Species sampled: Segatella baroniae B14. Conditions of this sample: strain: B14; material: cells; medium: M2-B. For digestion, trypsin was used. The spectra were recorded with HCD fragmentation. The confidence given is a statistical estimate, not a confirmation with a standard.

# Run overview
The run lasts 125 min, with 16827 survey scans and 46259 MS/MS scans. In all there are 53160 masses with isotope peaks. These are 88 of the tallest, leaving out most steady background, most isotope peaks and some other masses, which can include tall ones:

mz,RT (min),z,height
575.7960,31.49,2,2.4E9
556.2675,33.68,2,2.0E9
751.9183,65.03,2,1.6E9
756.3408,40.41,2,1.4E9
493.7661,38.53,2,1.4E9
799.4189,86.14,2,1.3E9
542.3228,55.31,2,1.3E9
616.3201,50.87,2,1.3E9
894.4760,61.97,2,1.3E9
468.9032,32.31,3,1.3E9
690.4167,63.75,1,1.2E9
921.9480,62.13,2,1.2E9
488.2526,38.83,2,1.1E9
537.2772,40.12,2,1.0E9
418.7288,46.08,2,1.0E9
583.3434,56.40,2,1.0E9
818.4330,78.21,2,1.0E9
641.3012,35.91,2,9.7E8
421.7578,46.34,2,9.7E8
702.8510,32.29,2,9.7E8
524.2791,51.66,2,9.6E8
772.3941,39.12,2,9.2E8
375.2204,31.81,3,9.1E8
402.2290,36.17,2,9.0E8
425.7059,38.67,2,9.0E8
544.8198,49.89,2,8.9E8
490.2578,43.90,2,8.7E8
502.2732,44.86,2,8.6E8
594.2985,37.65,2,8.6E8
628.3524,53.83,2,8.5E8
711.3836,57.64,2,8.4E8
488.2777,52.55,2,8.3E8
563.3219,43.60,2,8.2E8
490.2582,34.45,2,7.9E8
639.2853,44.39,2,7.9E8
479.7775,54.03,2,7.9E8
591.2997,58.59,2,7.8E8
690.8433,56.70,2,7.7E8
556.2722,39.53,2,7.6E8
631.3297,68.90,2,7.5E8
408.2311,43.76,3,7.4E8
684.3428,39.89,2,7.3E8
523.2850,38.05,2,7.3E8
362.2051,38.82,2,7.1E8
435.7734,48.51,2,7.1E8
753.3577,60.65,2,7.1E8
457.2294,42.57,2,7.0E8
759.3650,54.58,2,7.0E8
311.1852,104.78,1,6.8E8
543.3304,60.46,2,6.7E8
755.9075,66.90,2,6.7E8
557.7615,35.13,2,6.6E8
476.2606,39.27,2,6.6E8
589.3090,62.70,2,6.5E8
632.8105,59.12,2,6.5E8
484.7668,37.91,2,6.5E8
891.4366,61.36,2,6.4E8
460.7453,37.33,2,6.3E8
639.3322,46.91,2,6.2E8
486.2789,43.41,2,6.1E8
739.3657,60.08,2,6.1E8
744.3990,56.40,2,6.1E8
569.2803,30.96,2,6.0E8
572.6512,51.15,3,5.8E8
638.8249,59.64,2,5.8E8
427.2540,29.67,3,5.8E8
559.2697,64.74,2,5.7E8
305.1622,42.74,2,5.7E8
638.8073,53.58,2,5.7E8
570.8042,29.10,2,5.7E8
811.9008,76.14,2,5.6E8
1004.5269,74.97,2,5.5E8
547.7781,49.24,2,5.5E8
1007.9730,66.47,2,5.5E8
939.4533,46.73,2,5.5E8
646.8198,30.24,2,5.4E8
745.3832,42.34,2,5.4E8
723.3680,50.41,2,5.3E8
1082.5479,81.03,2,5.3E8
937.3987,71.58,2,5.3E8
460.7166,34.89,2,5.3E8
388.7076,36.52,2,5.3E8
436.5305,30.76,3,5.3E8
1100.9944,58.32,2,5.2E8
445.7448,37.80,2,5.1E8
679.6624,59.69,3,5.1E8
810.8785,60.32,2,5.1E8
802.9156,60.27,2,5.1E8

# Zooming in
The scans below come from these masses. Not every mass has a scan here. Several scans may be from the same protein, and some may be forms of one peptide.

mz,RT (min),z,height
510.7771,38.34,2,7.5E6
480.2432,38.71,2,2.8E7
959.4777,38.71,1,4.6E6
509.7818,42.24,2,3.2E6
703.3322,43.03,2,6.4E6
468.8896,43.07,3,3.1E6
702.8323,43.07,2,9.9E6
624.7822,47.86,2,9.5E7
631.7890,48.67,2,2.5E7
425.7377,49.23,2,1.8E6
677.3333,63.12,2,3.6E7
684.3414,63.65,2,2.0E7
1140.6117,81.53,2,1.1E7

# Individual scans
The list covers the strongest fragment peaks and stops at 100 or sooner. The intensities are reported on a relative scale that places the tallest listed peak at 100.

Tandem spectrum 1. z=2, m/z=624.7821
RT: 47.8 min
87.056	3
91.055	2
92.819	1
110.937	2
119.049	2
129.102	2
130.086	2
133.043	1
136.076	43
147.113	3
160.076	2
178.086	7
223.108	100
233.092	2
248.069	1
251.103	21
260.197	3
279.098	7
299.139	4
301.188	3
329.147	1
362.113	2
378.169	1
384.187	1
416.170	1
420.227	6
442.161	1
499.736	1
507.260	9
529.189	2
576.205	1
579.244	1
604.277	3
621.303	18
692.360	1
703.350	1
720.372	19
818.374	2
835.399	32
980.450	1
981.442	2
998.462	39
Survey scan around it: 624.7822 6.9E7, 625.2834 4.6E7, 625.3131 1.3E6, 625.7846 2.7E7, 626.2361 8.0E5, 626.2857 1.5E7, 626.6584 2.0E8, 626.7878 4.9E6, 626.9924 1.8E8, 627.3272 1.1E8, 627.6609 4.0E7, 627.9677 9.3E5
Peak identities: 147.113 (y(1)) | 260.197 (y(2)) | 420.227 (y(3)) | 507.260 (y(4)) | 621.303 (y(5)) | 720.372 (y(6)) | 835.399 (y(7)) | 998.462 (y(8)) | 499.736 (y(8)++) | 251.103 (b(2)) | 529.189 (b(4)) | 129.102 (y(1)-H2O) | 130.086 (y(1)-NH3) | 604.277 (y(5)-NH3) | 703.350 (y(6)-NH3) | 818.374 (y(7)-NH3) | 980.450 (y(8)-H2O) | 981.442 (y(8)-NH3) | 233.092 (b(2)-H2O) | 223.108 (a(2)) | 248.069 (int. SC(cam)) | 279.098 (int. YD) | 329.147 (int. DVN) | 362.113 (int. NSC(cam)) | 378.169 (int. YDV) | 442.161 (int. YYD) | 87.056 (imm N) | 133.043 (imm C(cam)) | 136.076 (imm Y)
Hits:
1) SYYDVNSC(cam)IK - confident
Protein: Putative lipoprotein (PBR_0364, D8DY15, Segatella baroniae)

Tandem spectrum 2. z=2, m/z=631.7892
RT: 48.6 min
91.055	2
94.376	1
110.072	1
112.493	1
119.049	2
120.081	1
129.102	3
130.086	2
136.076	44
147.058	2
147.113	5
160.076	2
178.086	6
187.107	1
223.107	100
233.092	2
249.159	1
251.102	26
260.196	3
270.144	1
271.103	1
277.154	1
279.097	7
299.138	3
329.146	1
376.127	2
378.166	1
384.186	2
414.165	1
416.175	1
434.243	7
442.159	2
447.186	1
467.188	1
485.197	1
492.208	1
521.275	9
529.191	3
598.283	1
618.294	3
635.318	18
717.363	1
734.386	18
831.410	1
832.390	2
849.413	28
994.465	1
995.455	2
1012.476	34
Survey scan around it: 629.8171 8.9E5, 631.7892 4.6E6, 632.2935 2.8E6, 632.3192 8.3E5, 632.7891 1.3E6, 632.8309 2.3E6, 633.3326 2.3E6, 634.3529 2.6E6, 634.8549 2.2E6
Relative to scan 1, this peptide measures about 14.01 Da heavier. The peaks in common include that scan's b(2), b(4), y(1) and y(2). Shifted by that mass: that scan's y(3) to 434.243, y(4) to 521.275, y(5) to 635.318, y(6) to 734.386, y(7) to 849.413.
Peak identities: 147.113 (y(1)) | 260.196 (y(2)) | 434.243 (y(3)) | 521.275 (y(4)) | 635.318 (y(5)) | 734.386 (y(6)) | 849.413 (y(7)) | 1012.476 (y(8)) | 251.102 (b(2)) | 414.165 (b(3)) | 529.191 (b(4)) | 129.102 (y(1)-H2O) | 130.086 (y(1)-NH3) | 618.294 (y(5)-NH3) | 717.363 (y(6)-NH3) | 831.410 (y(7)-H2O) | 832.390 (y(7)-NH3) | 994.465 (y(8)-H2O) | 995.455 (y(8)-NH3) | 233.092 (b(2)-H2O) | 223.107 (a(2)) | 279.097 (int. YD) | 329.146 (int. DVN) | 376.127 (int. NSC(pam)) | 378.166 (int. YDV) | 416.175 (int. DVNS) | 442.159 (int. YYD) | 492.208 (int. YDVN) | 136.076 (imm Y)
Hits:
1) SYYDVNSC(pam)IK - probable
Protein: Putative lipoprotein (PBR_0364, D8DY15, Segatella baroniae)

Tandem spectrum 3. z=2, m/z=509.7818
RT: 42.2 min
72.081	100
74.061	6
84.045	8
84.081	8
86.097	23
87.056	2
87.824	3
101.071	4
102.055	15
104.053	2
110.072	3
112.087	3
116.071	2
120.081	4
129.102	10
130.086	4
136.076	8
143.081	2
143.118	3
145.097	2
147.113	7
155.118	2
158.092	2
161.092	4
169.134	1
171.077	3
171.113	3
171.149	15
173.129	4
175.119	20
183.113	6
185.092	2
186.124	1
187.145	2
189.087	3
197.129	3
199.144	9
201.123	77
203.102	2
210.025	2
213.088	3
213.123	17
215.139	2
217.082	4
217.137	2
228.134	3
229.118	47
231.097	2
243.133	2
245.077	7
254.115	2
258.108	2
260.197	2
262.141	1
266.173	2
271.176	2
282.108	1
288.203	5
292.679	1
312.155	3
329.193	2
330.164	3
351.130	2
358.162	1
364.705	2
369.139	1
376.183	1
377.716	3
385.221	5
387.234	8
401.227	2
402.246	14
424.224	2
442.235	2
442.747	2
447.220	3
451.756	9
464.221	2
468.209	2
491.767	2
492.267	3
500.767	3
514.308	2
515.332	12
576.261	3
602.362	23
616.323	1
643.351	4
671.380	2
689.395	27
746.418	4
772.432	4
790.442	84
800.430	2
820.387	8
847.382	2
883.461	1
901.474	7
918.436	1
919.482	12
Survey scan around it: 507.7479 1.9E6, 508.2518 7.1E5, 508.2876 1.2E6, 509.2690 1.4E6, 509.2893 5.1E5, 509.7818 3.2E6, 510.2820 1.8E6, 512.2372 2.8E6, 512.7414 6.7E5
Peak identities: 175.119 (y(1)) | 288.203 (y(2)) | 402.246 (y(3)) | 515.332 (y(4)) | 602.362 (y(5)) | 689.395 (y(6)) | 790.442 (y(7)) | 919.482 (y(8)) | 229.118 (b(2)) | 330.164 (b(3)) | 158.092 (y(1)-NH3) | 271.176 (y(2)-NH3) | 385.221 (y(3)-NH3) | 292.679 (y(5)-H2O++) | 671.380 (y(6)-H2O) | 772.432 (y(7)-H2O) | 901.474 (y(8)-H2O) | 312.155 (b(3)-H2O) | 201.123 (a(2)) | 161.092 (int. TS-CO) | 171.077 (int. TS-H2O) | 189.087 (int. TS) | 203.102 (int. ET-CO) | 213.088 (int. ET-H2O) | 228.134 (int. IN) | 231.097 (int. ET) | 72.081 (imm V) | 74.061 (imm T) | 84.045 (imm E-H2O) | 86.097 (imm L/I) | 87.056 (imm N) | 102.055 (imm E) | 112.087 (imm R-NH3)
Hits:
1) VETSSINLR - confident
Protein: Uncharacterized protein (PBR_2277, D8DYL9, Segatella baroniae)
Likely co-fragmented peptide: VVMLEANDK, 2+, precursor 509.76. Ions: 147.113 (y(1)) | 199.144 (b(2)) | 262.141 (y(2)) | 376.183 (y(3)) | 447.220 (y(4)) | 576.261 (y(5)) | 643.351 (b(6)) | 820.387 (y(7))

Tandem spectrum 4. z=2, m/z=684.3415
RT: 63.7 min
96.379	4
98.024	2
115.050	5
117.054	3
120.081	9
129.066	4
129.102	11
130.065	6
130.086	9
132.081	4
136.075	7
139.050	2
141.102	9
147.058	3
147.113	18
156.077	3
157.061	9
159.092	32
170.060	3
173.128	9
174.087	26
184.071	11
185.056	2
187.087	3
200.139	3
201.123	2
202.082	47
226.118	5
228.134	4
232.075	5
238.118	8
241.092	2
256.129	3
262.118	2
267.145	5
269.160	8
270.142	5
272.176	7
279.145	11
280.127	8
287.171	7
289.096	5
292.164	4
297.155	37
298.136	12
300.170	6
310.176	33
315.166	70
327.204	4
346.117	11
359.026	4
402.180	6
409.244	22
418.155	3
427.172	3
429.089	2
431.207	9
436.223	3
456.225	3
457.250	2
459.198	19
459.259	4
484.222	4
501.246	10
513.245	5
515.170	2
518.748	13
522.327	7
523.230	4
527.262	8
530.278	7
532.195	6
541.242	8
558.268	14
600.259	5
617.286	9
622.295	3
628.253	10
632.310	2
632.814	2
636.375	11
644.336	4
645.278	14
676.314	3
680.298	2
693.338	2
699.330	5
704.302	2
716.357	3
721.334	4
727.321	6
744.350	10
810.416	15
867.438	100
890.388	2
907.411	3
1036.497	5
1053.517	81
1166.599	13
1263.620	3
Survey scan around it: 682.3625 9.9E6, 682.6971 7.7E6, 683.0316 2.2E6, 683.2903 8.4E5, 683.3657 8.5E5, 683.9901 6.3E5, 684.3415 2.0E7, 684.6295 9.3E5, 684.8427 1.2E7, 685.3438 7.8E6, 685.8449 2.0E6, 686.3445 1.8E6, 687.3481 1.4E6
Peak identities: 147.113 (y(1)) | 310.176 (y(2)) | 409.244 (y(3)) | 522.327 (y(4)) | 636.375 (y(5)) | 810.416 (y(6)) | 867.438 (y(7)) | 1053.517 (y(8)) | 527.262 (y(8)++) | 1166.599 (y(9)) | 202.082 (b(2)) | 315.166 (b(3)) | 501.246 (b(4)) | 558.268 (b(5)) | 129.102 (y(1)-H2O) | 130.086 (y(1)-NH3) | 292.164 (y(2)-H2O) | 1036.497 (y(8)-NH3) | 518.748 (y(8)-NH3++) | 184.071 (b(2)-H2O) | 185.056 (b(2)-NH3) | 297.155 (b(3)-H2O) | 298.136 (b(3)-NH3) | 484.222 (b(4)-NH3) | 541.242 (b(5)-NH3) | 174.087 (a(2)) | 287.171 (a(3)) | 173.128 (int. SL-CO) | 200.139 (int. NI-CO) | 201.123 (int. SL) | 228.134 (int. NI) | 232.075 (int. GC(pam)) | 272.176 (int. LW-CO) | 289.096 (int. C(pam)N) | 300.170 (int. LW) | 327.204 (int. NIV) | 346.117 (int. GC(pam)N) | 402.180 (int. C(pam)NI) | 418.155 (int. WGC(pam)) | 459.198 (int. GC(pam)NI) | 532.195 (int. WGC(pam)N) | 136.075 (imm Y) | 159.092 (imm W)
Hits:
1) NSLWGC(pam)NIVYK - probable
Protein: Putative lipoprotein (PBR_0364, D8DY15, Segatella baroniae)

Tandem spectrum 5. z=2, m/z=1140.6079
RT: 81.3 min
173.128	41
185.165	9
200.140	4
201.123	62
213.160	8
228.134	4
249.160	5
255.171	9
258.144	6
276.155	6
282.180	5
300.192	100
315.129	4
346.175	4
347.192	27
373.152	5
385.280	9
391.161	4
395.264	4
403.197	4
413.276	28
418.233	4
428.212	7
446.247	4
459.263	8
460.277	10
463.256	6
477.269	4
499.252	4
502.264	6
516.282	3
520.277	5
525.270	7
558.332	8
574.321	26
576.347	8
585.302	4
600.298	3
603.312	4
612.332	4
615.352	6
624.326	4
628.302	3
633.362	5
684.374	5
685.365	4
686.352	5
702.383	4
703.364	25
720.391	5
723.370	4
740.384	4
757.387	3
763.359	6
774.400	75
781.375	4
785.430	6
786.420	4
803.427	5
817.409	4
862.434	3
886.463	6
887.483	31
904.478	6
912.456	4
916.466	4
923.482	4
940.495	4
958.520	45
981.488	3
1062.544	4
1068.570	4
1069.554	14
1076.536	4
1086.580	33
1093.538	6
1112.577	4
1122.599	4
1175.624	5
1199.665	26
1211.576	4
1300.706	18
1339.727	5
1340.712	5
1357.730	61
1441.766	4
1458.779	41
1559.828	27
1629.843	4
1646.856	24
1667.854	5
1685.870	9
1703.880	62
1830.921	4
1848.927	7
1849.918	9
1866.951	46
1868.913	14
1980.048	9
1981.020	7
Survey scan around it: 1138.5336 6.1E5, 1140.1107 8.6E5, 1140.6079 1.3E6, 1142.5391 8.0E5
Peak identities: nothing assigned
Hits: no peptide assigned
Part of the spectrum fits: TVVIYGSTTGTLQAIAENIAEK, 2+, precursor 1140.11. Ions: 201.123 (b(2)) | 276.155 (y(2)) | 300.192 (b(3)) | 347.192 (y(3)) | 413.276 (b(4)) | 460.277 (y(4)) | 574.321 (y(5)) | 633.362 (b(6)) | 703.364 (y(6)) | 720.391 (b(7)) | 774.400 (y(7)) | 887.483 (y(8)) | 958.520 (y(9)) | 1086.580 (y(10)) | 1199.665 (y(11)) | 1300.706 (y(12)) | 1357.730 (y(13)) | 1458.779 (y(14)) | 1559.828 (y(15)) | 1646.856 (y(16)) | 1703.880 (y(17)) | 1866.951 (y(18))

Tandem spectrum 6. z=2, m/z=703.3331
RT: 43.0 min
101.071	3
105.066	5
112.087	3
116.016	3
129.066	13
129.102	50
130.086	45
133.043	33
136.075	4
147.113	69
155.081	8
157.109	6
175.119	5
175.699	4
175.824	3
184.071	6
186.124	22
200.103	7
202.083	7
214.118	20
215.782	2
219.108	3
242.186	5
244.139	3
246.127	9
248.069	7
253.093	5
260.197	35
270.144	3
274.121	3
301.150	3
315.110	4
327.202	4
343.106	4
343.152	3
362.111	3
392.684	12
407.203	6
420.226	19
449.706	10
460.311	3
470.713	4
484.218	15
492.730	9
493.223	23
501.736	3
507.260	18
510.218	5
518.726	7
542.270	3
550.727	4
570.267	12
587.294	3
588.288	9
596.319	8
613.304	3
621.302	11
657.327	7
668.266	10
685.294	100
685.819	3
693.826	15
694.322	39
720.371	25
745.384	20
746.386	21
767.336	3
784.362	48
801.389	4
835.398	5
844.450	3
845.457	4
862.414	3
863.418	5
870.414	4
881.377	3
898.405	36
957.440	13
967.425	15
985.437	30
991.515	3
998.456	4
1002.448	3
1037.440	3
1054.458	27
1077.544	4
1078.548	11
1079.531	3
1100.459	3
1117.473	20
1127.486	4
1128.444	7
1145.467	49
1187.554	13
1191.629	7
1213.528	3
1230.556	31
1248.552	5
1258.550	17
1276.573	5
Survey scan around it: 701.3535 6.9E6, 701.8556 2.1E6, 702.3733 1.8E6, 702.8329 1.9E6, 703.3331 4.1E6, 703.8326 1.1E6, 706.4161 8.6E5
Peak identities: 147.113 (y(1)) | 260.197 (y(2)) | 420.226 (y(3)) | 507.260 (y(4)) | 621.302 (y(5)) | 720.371 (y(6)) | 835.398 (y(7)) | 998.456 (y(8)) | 1248.552 (y(10)) | 244.139 (b(2)) | 407.203 (b(3)) | 570.267 (b(4)) | 685.294 (b(5)) | 343.152 (b(5)++) | 784.362 (b(6)) | 392.684 (b(6)++) | 898.405 (b(7)) | 449.706 (b(7)++) | 985.437 (b(8)) | 493.223 (b(8)++) | 1145.467 (b(9)) | 1258.550 (b(10)) | 129.102 (y(1)-H2O) | 130.086 (y(1)-NH3) | 242.186 (y(2)-H2O) | 1230.556 (y(10)-H2O) | 668.266 (b(5)-NH3) | 767.336 (b(6)-NH3) | 881.377 (b(7)-NH3) | 967.425 (b(8)-H2O) | 484.218 (b(8)-H2O++) | 1128.444 (b(9)-NH3) | 542.270 (a(4)) | 870.414 (a(7)) | 957.440 (a(8)) | 1117.473 (a(9)) | 693.826 (precursor-H2O++) | 694.322 (precursor-NH3++) | 184.071 (int. NS-H2O) | 186.124 (int. VN-CO) | 202.083 (int. NS) | 214.118 (int. VN) | 246.127 (int. C(cam)I-CO) | 248.069 (int. SC(cam)) | 274.121 (int. C(cam)I) | 301.150 (int. VNS) | 362.111 (int. NSC(cam)) | 112.087 (imm R-NH3) | 133.043 (imm C(cam)) | 136.075 (imm Y)
Hits:
1) RSYYDVNSC(cam)IK picked at isotope +1 - confident
Protein: Putative lipoprotein (PBR_0364, D8DY15, Segatella baroniae)

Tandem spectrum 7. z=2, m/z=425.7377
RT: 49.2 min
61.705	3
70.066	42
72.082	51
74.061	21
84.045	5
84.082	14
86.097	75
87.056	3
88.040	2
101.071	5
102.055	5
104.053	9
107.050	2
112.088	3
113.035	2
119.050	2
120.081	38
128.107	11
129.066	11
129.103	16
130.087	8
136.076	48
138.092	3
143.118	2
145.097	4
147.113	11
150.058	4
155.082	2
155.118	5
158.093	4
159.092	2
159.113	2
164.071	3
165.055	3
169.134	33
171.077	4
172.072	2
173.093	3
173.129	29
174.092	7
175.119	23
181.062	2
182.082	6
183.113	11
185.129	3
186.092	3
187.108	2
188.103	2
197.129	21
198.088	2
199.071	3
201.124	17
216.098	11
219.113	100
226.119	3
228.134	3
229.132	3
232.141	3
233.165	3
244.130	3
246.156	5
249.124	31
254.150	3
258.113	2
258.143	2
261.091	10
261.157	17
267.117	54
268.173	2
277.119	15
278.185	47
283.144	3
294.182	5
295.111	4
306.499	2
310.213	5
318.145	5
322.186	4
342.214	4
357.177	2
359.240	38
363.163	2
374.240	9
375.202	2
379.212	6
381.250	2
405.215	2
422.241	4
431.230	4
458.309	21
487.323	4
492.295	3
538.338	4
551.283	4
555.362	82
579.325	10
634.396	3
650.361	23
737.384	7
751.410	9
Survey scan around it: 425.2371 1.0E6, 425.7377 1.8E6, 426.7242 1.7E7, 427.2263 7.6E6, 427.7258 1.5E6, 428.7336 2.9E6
Peak identities: 175.119 (y(1)) | 246.156 (y(2)) | 359.240 (y(3)) | 458.309 (y(4)) | 555.362 (y(5)) | 278.185 (y(5)++) | 295.111 (b(2)) | 158.093 (y(1)-NH3) | 229.132 (y(2)-NH3) | 342.214 (y(3)-NH3) | 538.338 (y(5)-NH3) | 267.117 (a(2)) | 169.134 (int. PV-CO) | 185.129 (int. IA) | 197.129 (int. PV) | 310.213 (int. PVI) | 381.250 (int. PVIA) | 70.066 (imm P) | 72.082 (imm V) | 86.097 (imm L/I) | 104.053 (imm M) | 112.088 (imm R-NH3) | 136.076 (imm Y)
Hits:
1) YMPVIAR picked at isotope +1 - confident
Protein: Uncharacterized protein (PBR_2277, D8DYL9, Segatella baroniae)

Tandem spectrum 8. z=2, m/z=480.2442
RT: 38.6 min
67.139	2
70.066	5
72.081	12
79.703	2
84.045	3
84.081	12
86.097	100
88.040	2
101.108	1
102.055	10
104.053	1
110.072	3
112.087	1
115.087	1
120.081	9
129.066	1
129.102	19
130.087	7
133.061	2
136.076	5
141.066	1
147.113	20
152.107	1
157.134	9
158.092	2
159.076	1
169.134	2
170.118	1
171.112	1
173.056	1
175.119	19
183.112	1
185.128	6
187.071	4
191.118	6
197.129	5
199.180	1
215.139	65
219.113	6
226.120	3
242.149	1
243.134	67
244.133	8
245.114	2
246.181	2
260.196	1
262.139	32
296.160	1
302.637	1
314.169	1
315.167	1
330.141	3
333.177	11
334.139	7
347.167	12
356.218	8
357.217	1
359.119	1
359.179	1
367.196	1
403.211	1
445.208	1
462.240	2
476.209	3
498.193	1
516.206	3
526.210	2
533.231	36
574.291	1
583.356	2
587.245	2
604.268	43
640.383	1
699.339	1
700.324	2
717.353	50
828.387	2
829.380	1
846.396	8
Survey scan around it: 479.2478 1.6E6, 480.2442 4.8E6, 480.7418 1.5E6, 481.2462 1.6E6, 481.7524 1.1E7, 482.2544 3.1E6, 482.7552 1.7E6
Peak identities: 175.119 (y(1)) | 347.167 (y(3)) | 476.209 (y(4)) | 533.231 (y(5)) | 604.268 (y(6)) | 302.637 (y(6)++) | 717.353 (y(7)) | 359.179 (y(7)++) | 846.396 (y(8)) | 243.134 (b(2)) | 356.218 (b(3)) | 158.092 (y(1)-NH3) | 330.141 (y(3)-NH3) | 516.206 (y(5)-NH3) | 587.245 (y(6)-NH3) | 699.339 (y(7)-H2O) | 700.324 (y(7)-NH3) | 828.387 (y(8)-H2O) | 215.139 (a(2)) | 129.066 (int. AG) | 157.134 (int. LA-CO) | 159.076 (int. GE-CO) | 173.056 (int. GD) | 185.128 (int. LA) | 187.071 (int. GE) | 242.149 (int. LAG) | 296.160 (int. ELA-H2O) | 314.169 (int. ELA) | 359.119 (int. GEGD) | 84.045 (imm E-H2O) | 86.097 (imm L/I) | 88.040 (imm D) | 102.055 (imm E) | 112.087 (imm R-NH3)
Hits:
1) LELAGEGDR - confident
Protein: Putative lipoprotein (PBR_0364, D8DY15, Segatella baroniae)

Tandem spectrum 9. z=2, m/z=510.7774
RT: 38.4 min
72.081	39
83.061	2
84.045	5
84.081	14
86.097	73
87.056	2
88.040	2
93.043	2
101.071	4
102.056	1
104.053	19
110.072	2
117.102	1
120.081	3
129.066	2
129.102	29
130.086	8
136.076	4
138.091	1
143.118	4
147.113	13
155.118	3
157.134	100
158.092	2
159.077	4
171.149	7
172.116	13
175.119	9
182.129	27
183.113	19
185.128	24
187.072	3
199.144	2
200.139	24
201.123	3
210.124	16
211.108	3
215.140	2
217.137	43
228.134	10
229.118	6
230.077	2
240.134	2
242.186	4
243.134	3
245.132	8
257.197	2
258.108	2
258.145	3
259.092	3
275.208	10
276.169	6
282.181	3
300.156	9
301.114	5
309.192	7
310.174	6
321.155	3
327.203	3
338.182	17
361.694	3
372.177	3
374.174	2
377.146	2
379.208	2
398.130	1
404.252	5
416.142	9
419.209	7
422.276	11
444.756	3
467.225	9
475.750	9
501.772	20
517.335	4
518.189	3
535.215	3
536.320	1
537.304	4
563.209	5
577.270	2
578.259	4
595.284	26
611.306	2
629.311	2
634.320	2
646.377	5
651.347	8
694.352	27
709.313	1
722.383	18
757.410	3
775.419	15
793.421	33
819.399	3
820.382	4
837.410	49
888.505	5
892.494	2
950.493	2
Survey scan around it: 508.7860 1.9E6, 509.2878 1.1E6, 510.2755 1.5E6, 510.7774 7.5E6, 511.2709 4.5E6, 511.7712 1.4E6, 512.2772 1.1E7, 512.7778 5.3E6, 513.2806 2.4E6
Peak identities: 175.119 (y(1)) | 338.182 (y(2)) | 467.225 (y(3)) | 595.284 (y(4)) | 694.352 (y(5)) | 793.421 (y(6)) | 892.494 (y(7)) | 228.134 (b(2)) | 327.203 (b(3)) | 158.092 (y(1)-NH3) | 321.155 (y(2)-NH3) | 577.270 (y(4)-H2O) | 578.259 (y(4)-NH3) | 210.124 (b(2)-H2O) | 211.108 (b(2)-NH3) | 309.192 (b(3)-H2O) | 310.174 (b(3)-NH3) | 536.320 (b(5)-H2O) | 537.304 (b(5)-NH3) | 101.071 (a(1)) | 200.139 (a(2)) | 501.772 (precursor-H2O++) | 72.081 (imm V) | 84.045 (imm E-H2O) | 102.056 (imm E) | 136.076 (imm Y)
Hits:
1) QVVVQEYR - confident
Protein: Uncharacterized protein (PBR_2277, D8DYL9, Segatella baroniae)

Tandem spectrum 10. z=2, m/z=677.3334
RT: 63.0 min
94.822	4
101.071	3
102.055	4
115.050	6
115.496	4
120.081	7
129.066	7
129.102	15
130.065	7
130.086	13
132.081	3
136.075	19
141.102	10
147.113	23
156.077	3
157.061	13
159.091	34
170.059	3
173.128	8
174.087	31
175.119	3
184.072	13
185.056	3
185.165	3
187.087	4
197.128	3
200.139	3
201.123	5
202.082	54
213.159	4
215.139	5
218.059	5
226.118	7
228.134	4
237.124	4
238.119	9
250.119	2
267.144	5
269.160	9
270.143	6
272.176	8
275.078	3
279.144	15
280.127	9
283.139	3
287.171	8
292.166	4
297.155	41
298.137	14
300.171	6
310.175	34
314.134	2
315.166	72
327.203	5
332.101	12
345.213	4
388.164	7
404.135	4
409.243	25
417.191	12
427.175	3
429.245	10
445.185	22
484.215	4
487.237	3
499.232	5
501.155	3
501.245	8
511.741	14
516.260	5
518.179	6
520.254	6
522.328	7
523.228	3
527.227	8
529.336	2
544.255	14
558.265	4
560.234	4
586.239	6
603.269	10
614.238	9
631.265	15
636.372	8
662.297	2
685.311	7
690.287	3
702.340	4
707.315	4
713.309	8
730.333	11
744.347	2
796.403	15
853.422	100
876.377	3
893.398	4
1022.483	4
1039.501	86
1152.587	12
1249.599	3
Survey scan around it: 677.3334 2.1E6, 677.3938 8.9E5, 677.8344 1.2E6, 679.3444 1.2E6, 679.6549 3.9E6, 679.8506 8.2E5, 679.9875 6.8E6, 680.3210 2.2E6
Compared with scan 4, the neutral mass is about 14.02 Da lighter. Shared peaks include scan 4's b(3), b(4), b(5), y(1), y(2), y(3), y(4) and y(5). Shifted by that mass, divided by the ion's charge: scan 4's y(6) to 796.403, y(7) to 853.422, y(8) to 1039.501, y(8)++ to 520.254, y(9) to 1152.587.
Peak identities: 147.113 (y(1)) | 310.175 (y(2)) | 409.243 (y(3)) | 522.328 (y(4)) | 636.372 (y(5)) | 796.403 (y(6)) | 853.422 (y(7)) | 1039.501 (y(8)) | 520.254 (y(8)++) | 1152.587 (y(9)) | 202.082 (b(2)) | 315.166 (b(3)) | 501.245 (b(4)) | 558.265 (b(5)) | 129.102 (y(1)-H2O) | 130.086 (y(1)-NH3) | 292.166 (y(2)-H2O) | 1022.483 (y(8)-NH3) | 511.741 (y(8)-NH3++) | 184.072 (b(2)-H2O) | 185.056 (b(2)-NH3) | 297.155 (b(3)-H2O) | 298.137 (b(3)-NH3) | 484.215 (b(4)-NH3) | 174.087 (a(2)) | 287.171 (a(3)) | 173.128 (int. SL-CO) | 185.165 (int. IV-CO) | 200.139 (int. NI-CO) | 201.123 (int. SL) | 213.159 (int. IV) | 218.059 (int. GC(cam)) | 228.134 (int. NI) | 272.176 (int. LW-CO) | 275.078 (int. C(cam)N) | 300.171 (int. LW) | 327.203 (int. NIV) | 332.101 (int. GC(cam)N) | 388.164 (int. C(cam)NI) | 404.135 (int. WGC(cam)) | 445.185 (int. GC(cam)NI) | 518.179 (int. WGC(cam)N) | 136.075 (imm Y) | 159.091 (imm W)
Hits:
1) NSLWGC(cam)NIVYK - confident
Protein: Putative lipoprotein (PBR_0364, D8DY15, Segatella baroniae)

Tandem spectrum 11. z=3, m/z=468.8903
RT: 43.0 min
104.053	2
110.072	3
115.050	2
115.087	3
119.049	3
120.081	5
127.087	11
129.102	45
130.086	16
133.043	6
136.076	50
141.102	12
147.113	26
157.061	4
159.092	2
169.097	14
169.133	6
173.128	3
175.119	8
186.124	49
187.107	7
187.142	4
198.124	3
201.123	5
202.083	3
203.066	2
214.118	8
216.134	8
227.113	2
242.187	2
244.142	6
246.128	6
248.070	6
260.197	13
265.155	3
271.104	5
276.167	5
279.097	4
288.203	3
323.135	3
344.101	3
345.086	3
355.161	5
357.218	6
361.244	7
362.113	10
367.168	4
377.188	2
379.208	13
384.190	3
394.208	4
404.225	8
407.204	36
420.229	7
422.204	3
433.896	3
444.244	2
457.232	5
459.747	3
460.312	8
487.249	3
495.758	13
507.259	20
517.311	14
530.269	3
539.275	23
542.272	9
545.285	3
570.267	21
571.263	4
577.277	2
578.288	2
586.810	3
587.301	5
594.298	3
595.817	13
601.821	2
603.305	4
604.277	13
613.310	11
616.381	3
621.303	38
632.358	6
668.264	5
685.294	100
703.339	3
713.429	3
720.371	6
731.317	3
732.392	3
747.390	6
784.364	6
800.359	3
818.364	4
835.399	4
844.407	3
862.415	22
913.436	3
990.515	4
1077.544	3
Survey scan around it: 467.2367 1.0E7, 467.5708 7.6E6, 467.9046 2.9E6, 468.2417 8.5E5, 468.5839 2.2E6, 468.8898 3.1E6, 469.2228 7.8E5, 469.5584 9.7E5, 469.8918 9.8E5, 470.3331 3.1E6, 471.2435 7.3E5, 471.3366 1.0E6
Compared with scan 1, this peptide measures about 156.10 Da heavier. Recurring here: scan 1's y(1), y(2), y(3), y(4), y(5), y(6) and y(7). Moved by the same mass: scan 1's b(2) to 407.204 (b(3) here), b(4) to 685.294 (b(5) here).
Peak identities: 147.113 (y(1)) | 260.197 (y(2)) | 420.229 (y(3)) | 507.259 (y(4)) | 621.303 (y(5)) | 720.371 (y(6)) | 835.399 (y(7)) | 244.142 (b(2)) | 407.204 (b(3)) | 570.267 (b(4)) | 685.294 (b(5)) | 784.364 (b(6)) | 129.102 (y(1)-H2O) | 130.086 (y(1)-NH3) | 242.187 (y(2)-H2O) | 604.277 (y(5)-NH3) | 703.339 (y(6)-NH3) | 818.364 (y(7)-NH3) | 227.113 (b(2)-NH3) | 668.264 (b(5)-NH3) | 379.208 (a(3)) | 542.272 (a(4)) | 186.124 (int. VN-CO) | 202.083 (int. NS) | 214.118 (int. VN) | 248.070 (int. SC(cam)) | 279.097 (int. YD) | 344.101 (int. NSC(cam)-H2O) | 362.113 (int. NSC(cam)) | 133.043 (imm C(cam)) | 136.076 (imm Y)
Hits:
1) RSYYDVNSC(cam)IK - confident
Protein: Putative lipoprotein (PBR_0364, D8DY15, Segatella baroniae)

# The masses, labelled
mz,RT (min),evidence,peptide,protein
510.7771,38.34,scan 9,QVVVQEYR,Uncharacterized protein (D8DYL9)
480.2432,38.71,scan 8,LELAGEGDR,Putative lipoprotein (D8DY15)
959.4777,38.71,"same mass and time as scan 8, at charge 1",LELAGEGDR,Putative lipoprotein (D8DY15)
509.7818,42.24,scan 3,VETSSINLR,Uncharacterized protein (D8DYL9)
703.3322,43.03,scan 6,RSYYDVNSC(cam)IK picked at isotope +1,Putative lipoprotein (D8DY15)
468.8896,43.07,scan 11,RSYYDVNSC(cam)IK,Putative lipoprotein (D8DY15)
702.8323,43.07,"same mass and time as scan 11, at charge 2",RSYYDVNSC(cam)IK,Putative lipoprotein (D8DY15)
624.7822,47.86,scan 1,SYYDVNSC(cam)IK,Putative lipoprotein (D8DY15)
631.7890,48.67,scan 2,SYYDVNSC(pam)IK,Putative lipoprotein (D8DY15)
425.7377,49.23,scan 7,YMPVIAR picked at isotope +1,Uncharacterized protein (D8DYL9)
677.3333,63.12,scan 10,NSLWGC(cam)NIVYK,Putative lipoprotein (D8DY15)
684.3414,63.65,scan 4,NSLWGC(pam)NIVYK,Putative lipoprotein (D8DY15)
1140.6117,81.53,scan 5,unknown,-

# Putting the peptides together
- Scans 1, 2, 4, 6, 8, 10 and 11: 4 peptides of Putative lipoprotein (PBR_0364, D8DY15, Segatella baroniae). These scans cover residues 475-483, 490-500 and 508-518 of its 585 residues.
- Scans 3, 7 and 9: 3 peptides of Uncharacterized protein (PBR_2277, D8DYL9, Segatella baroniae). These scans cover residues 46-53, 60-68 and 271-277 of its 438 residues.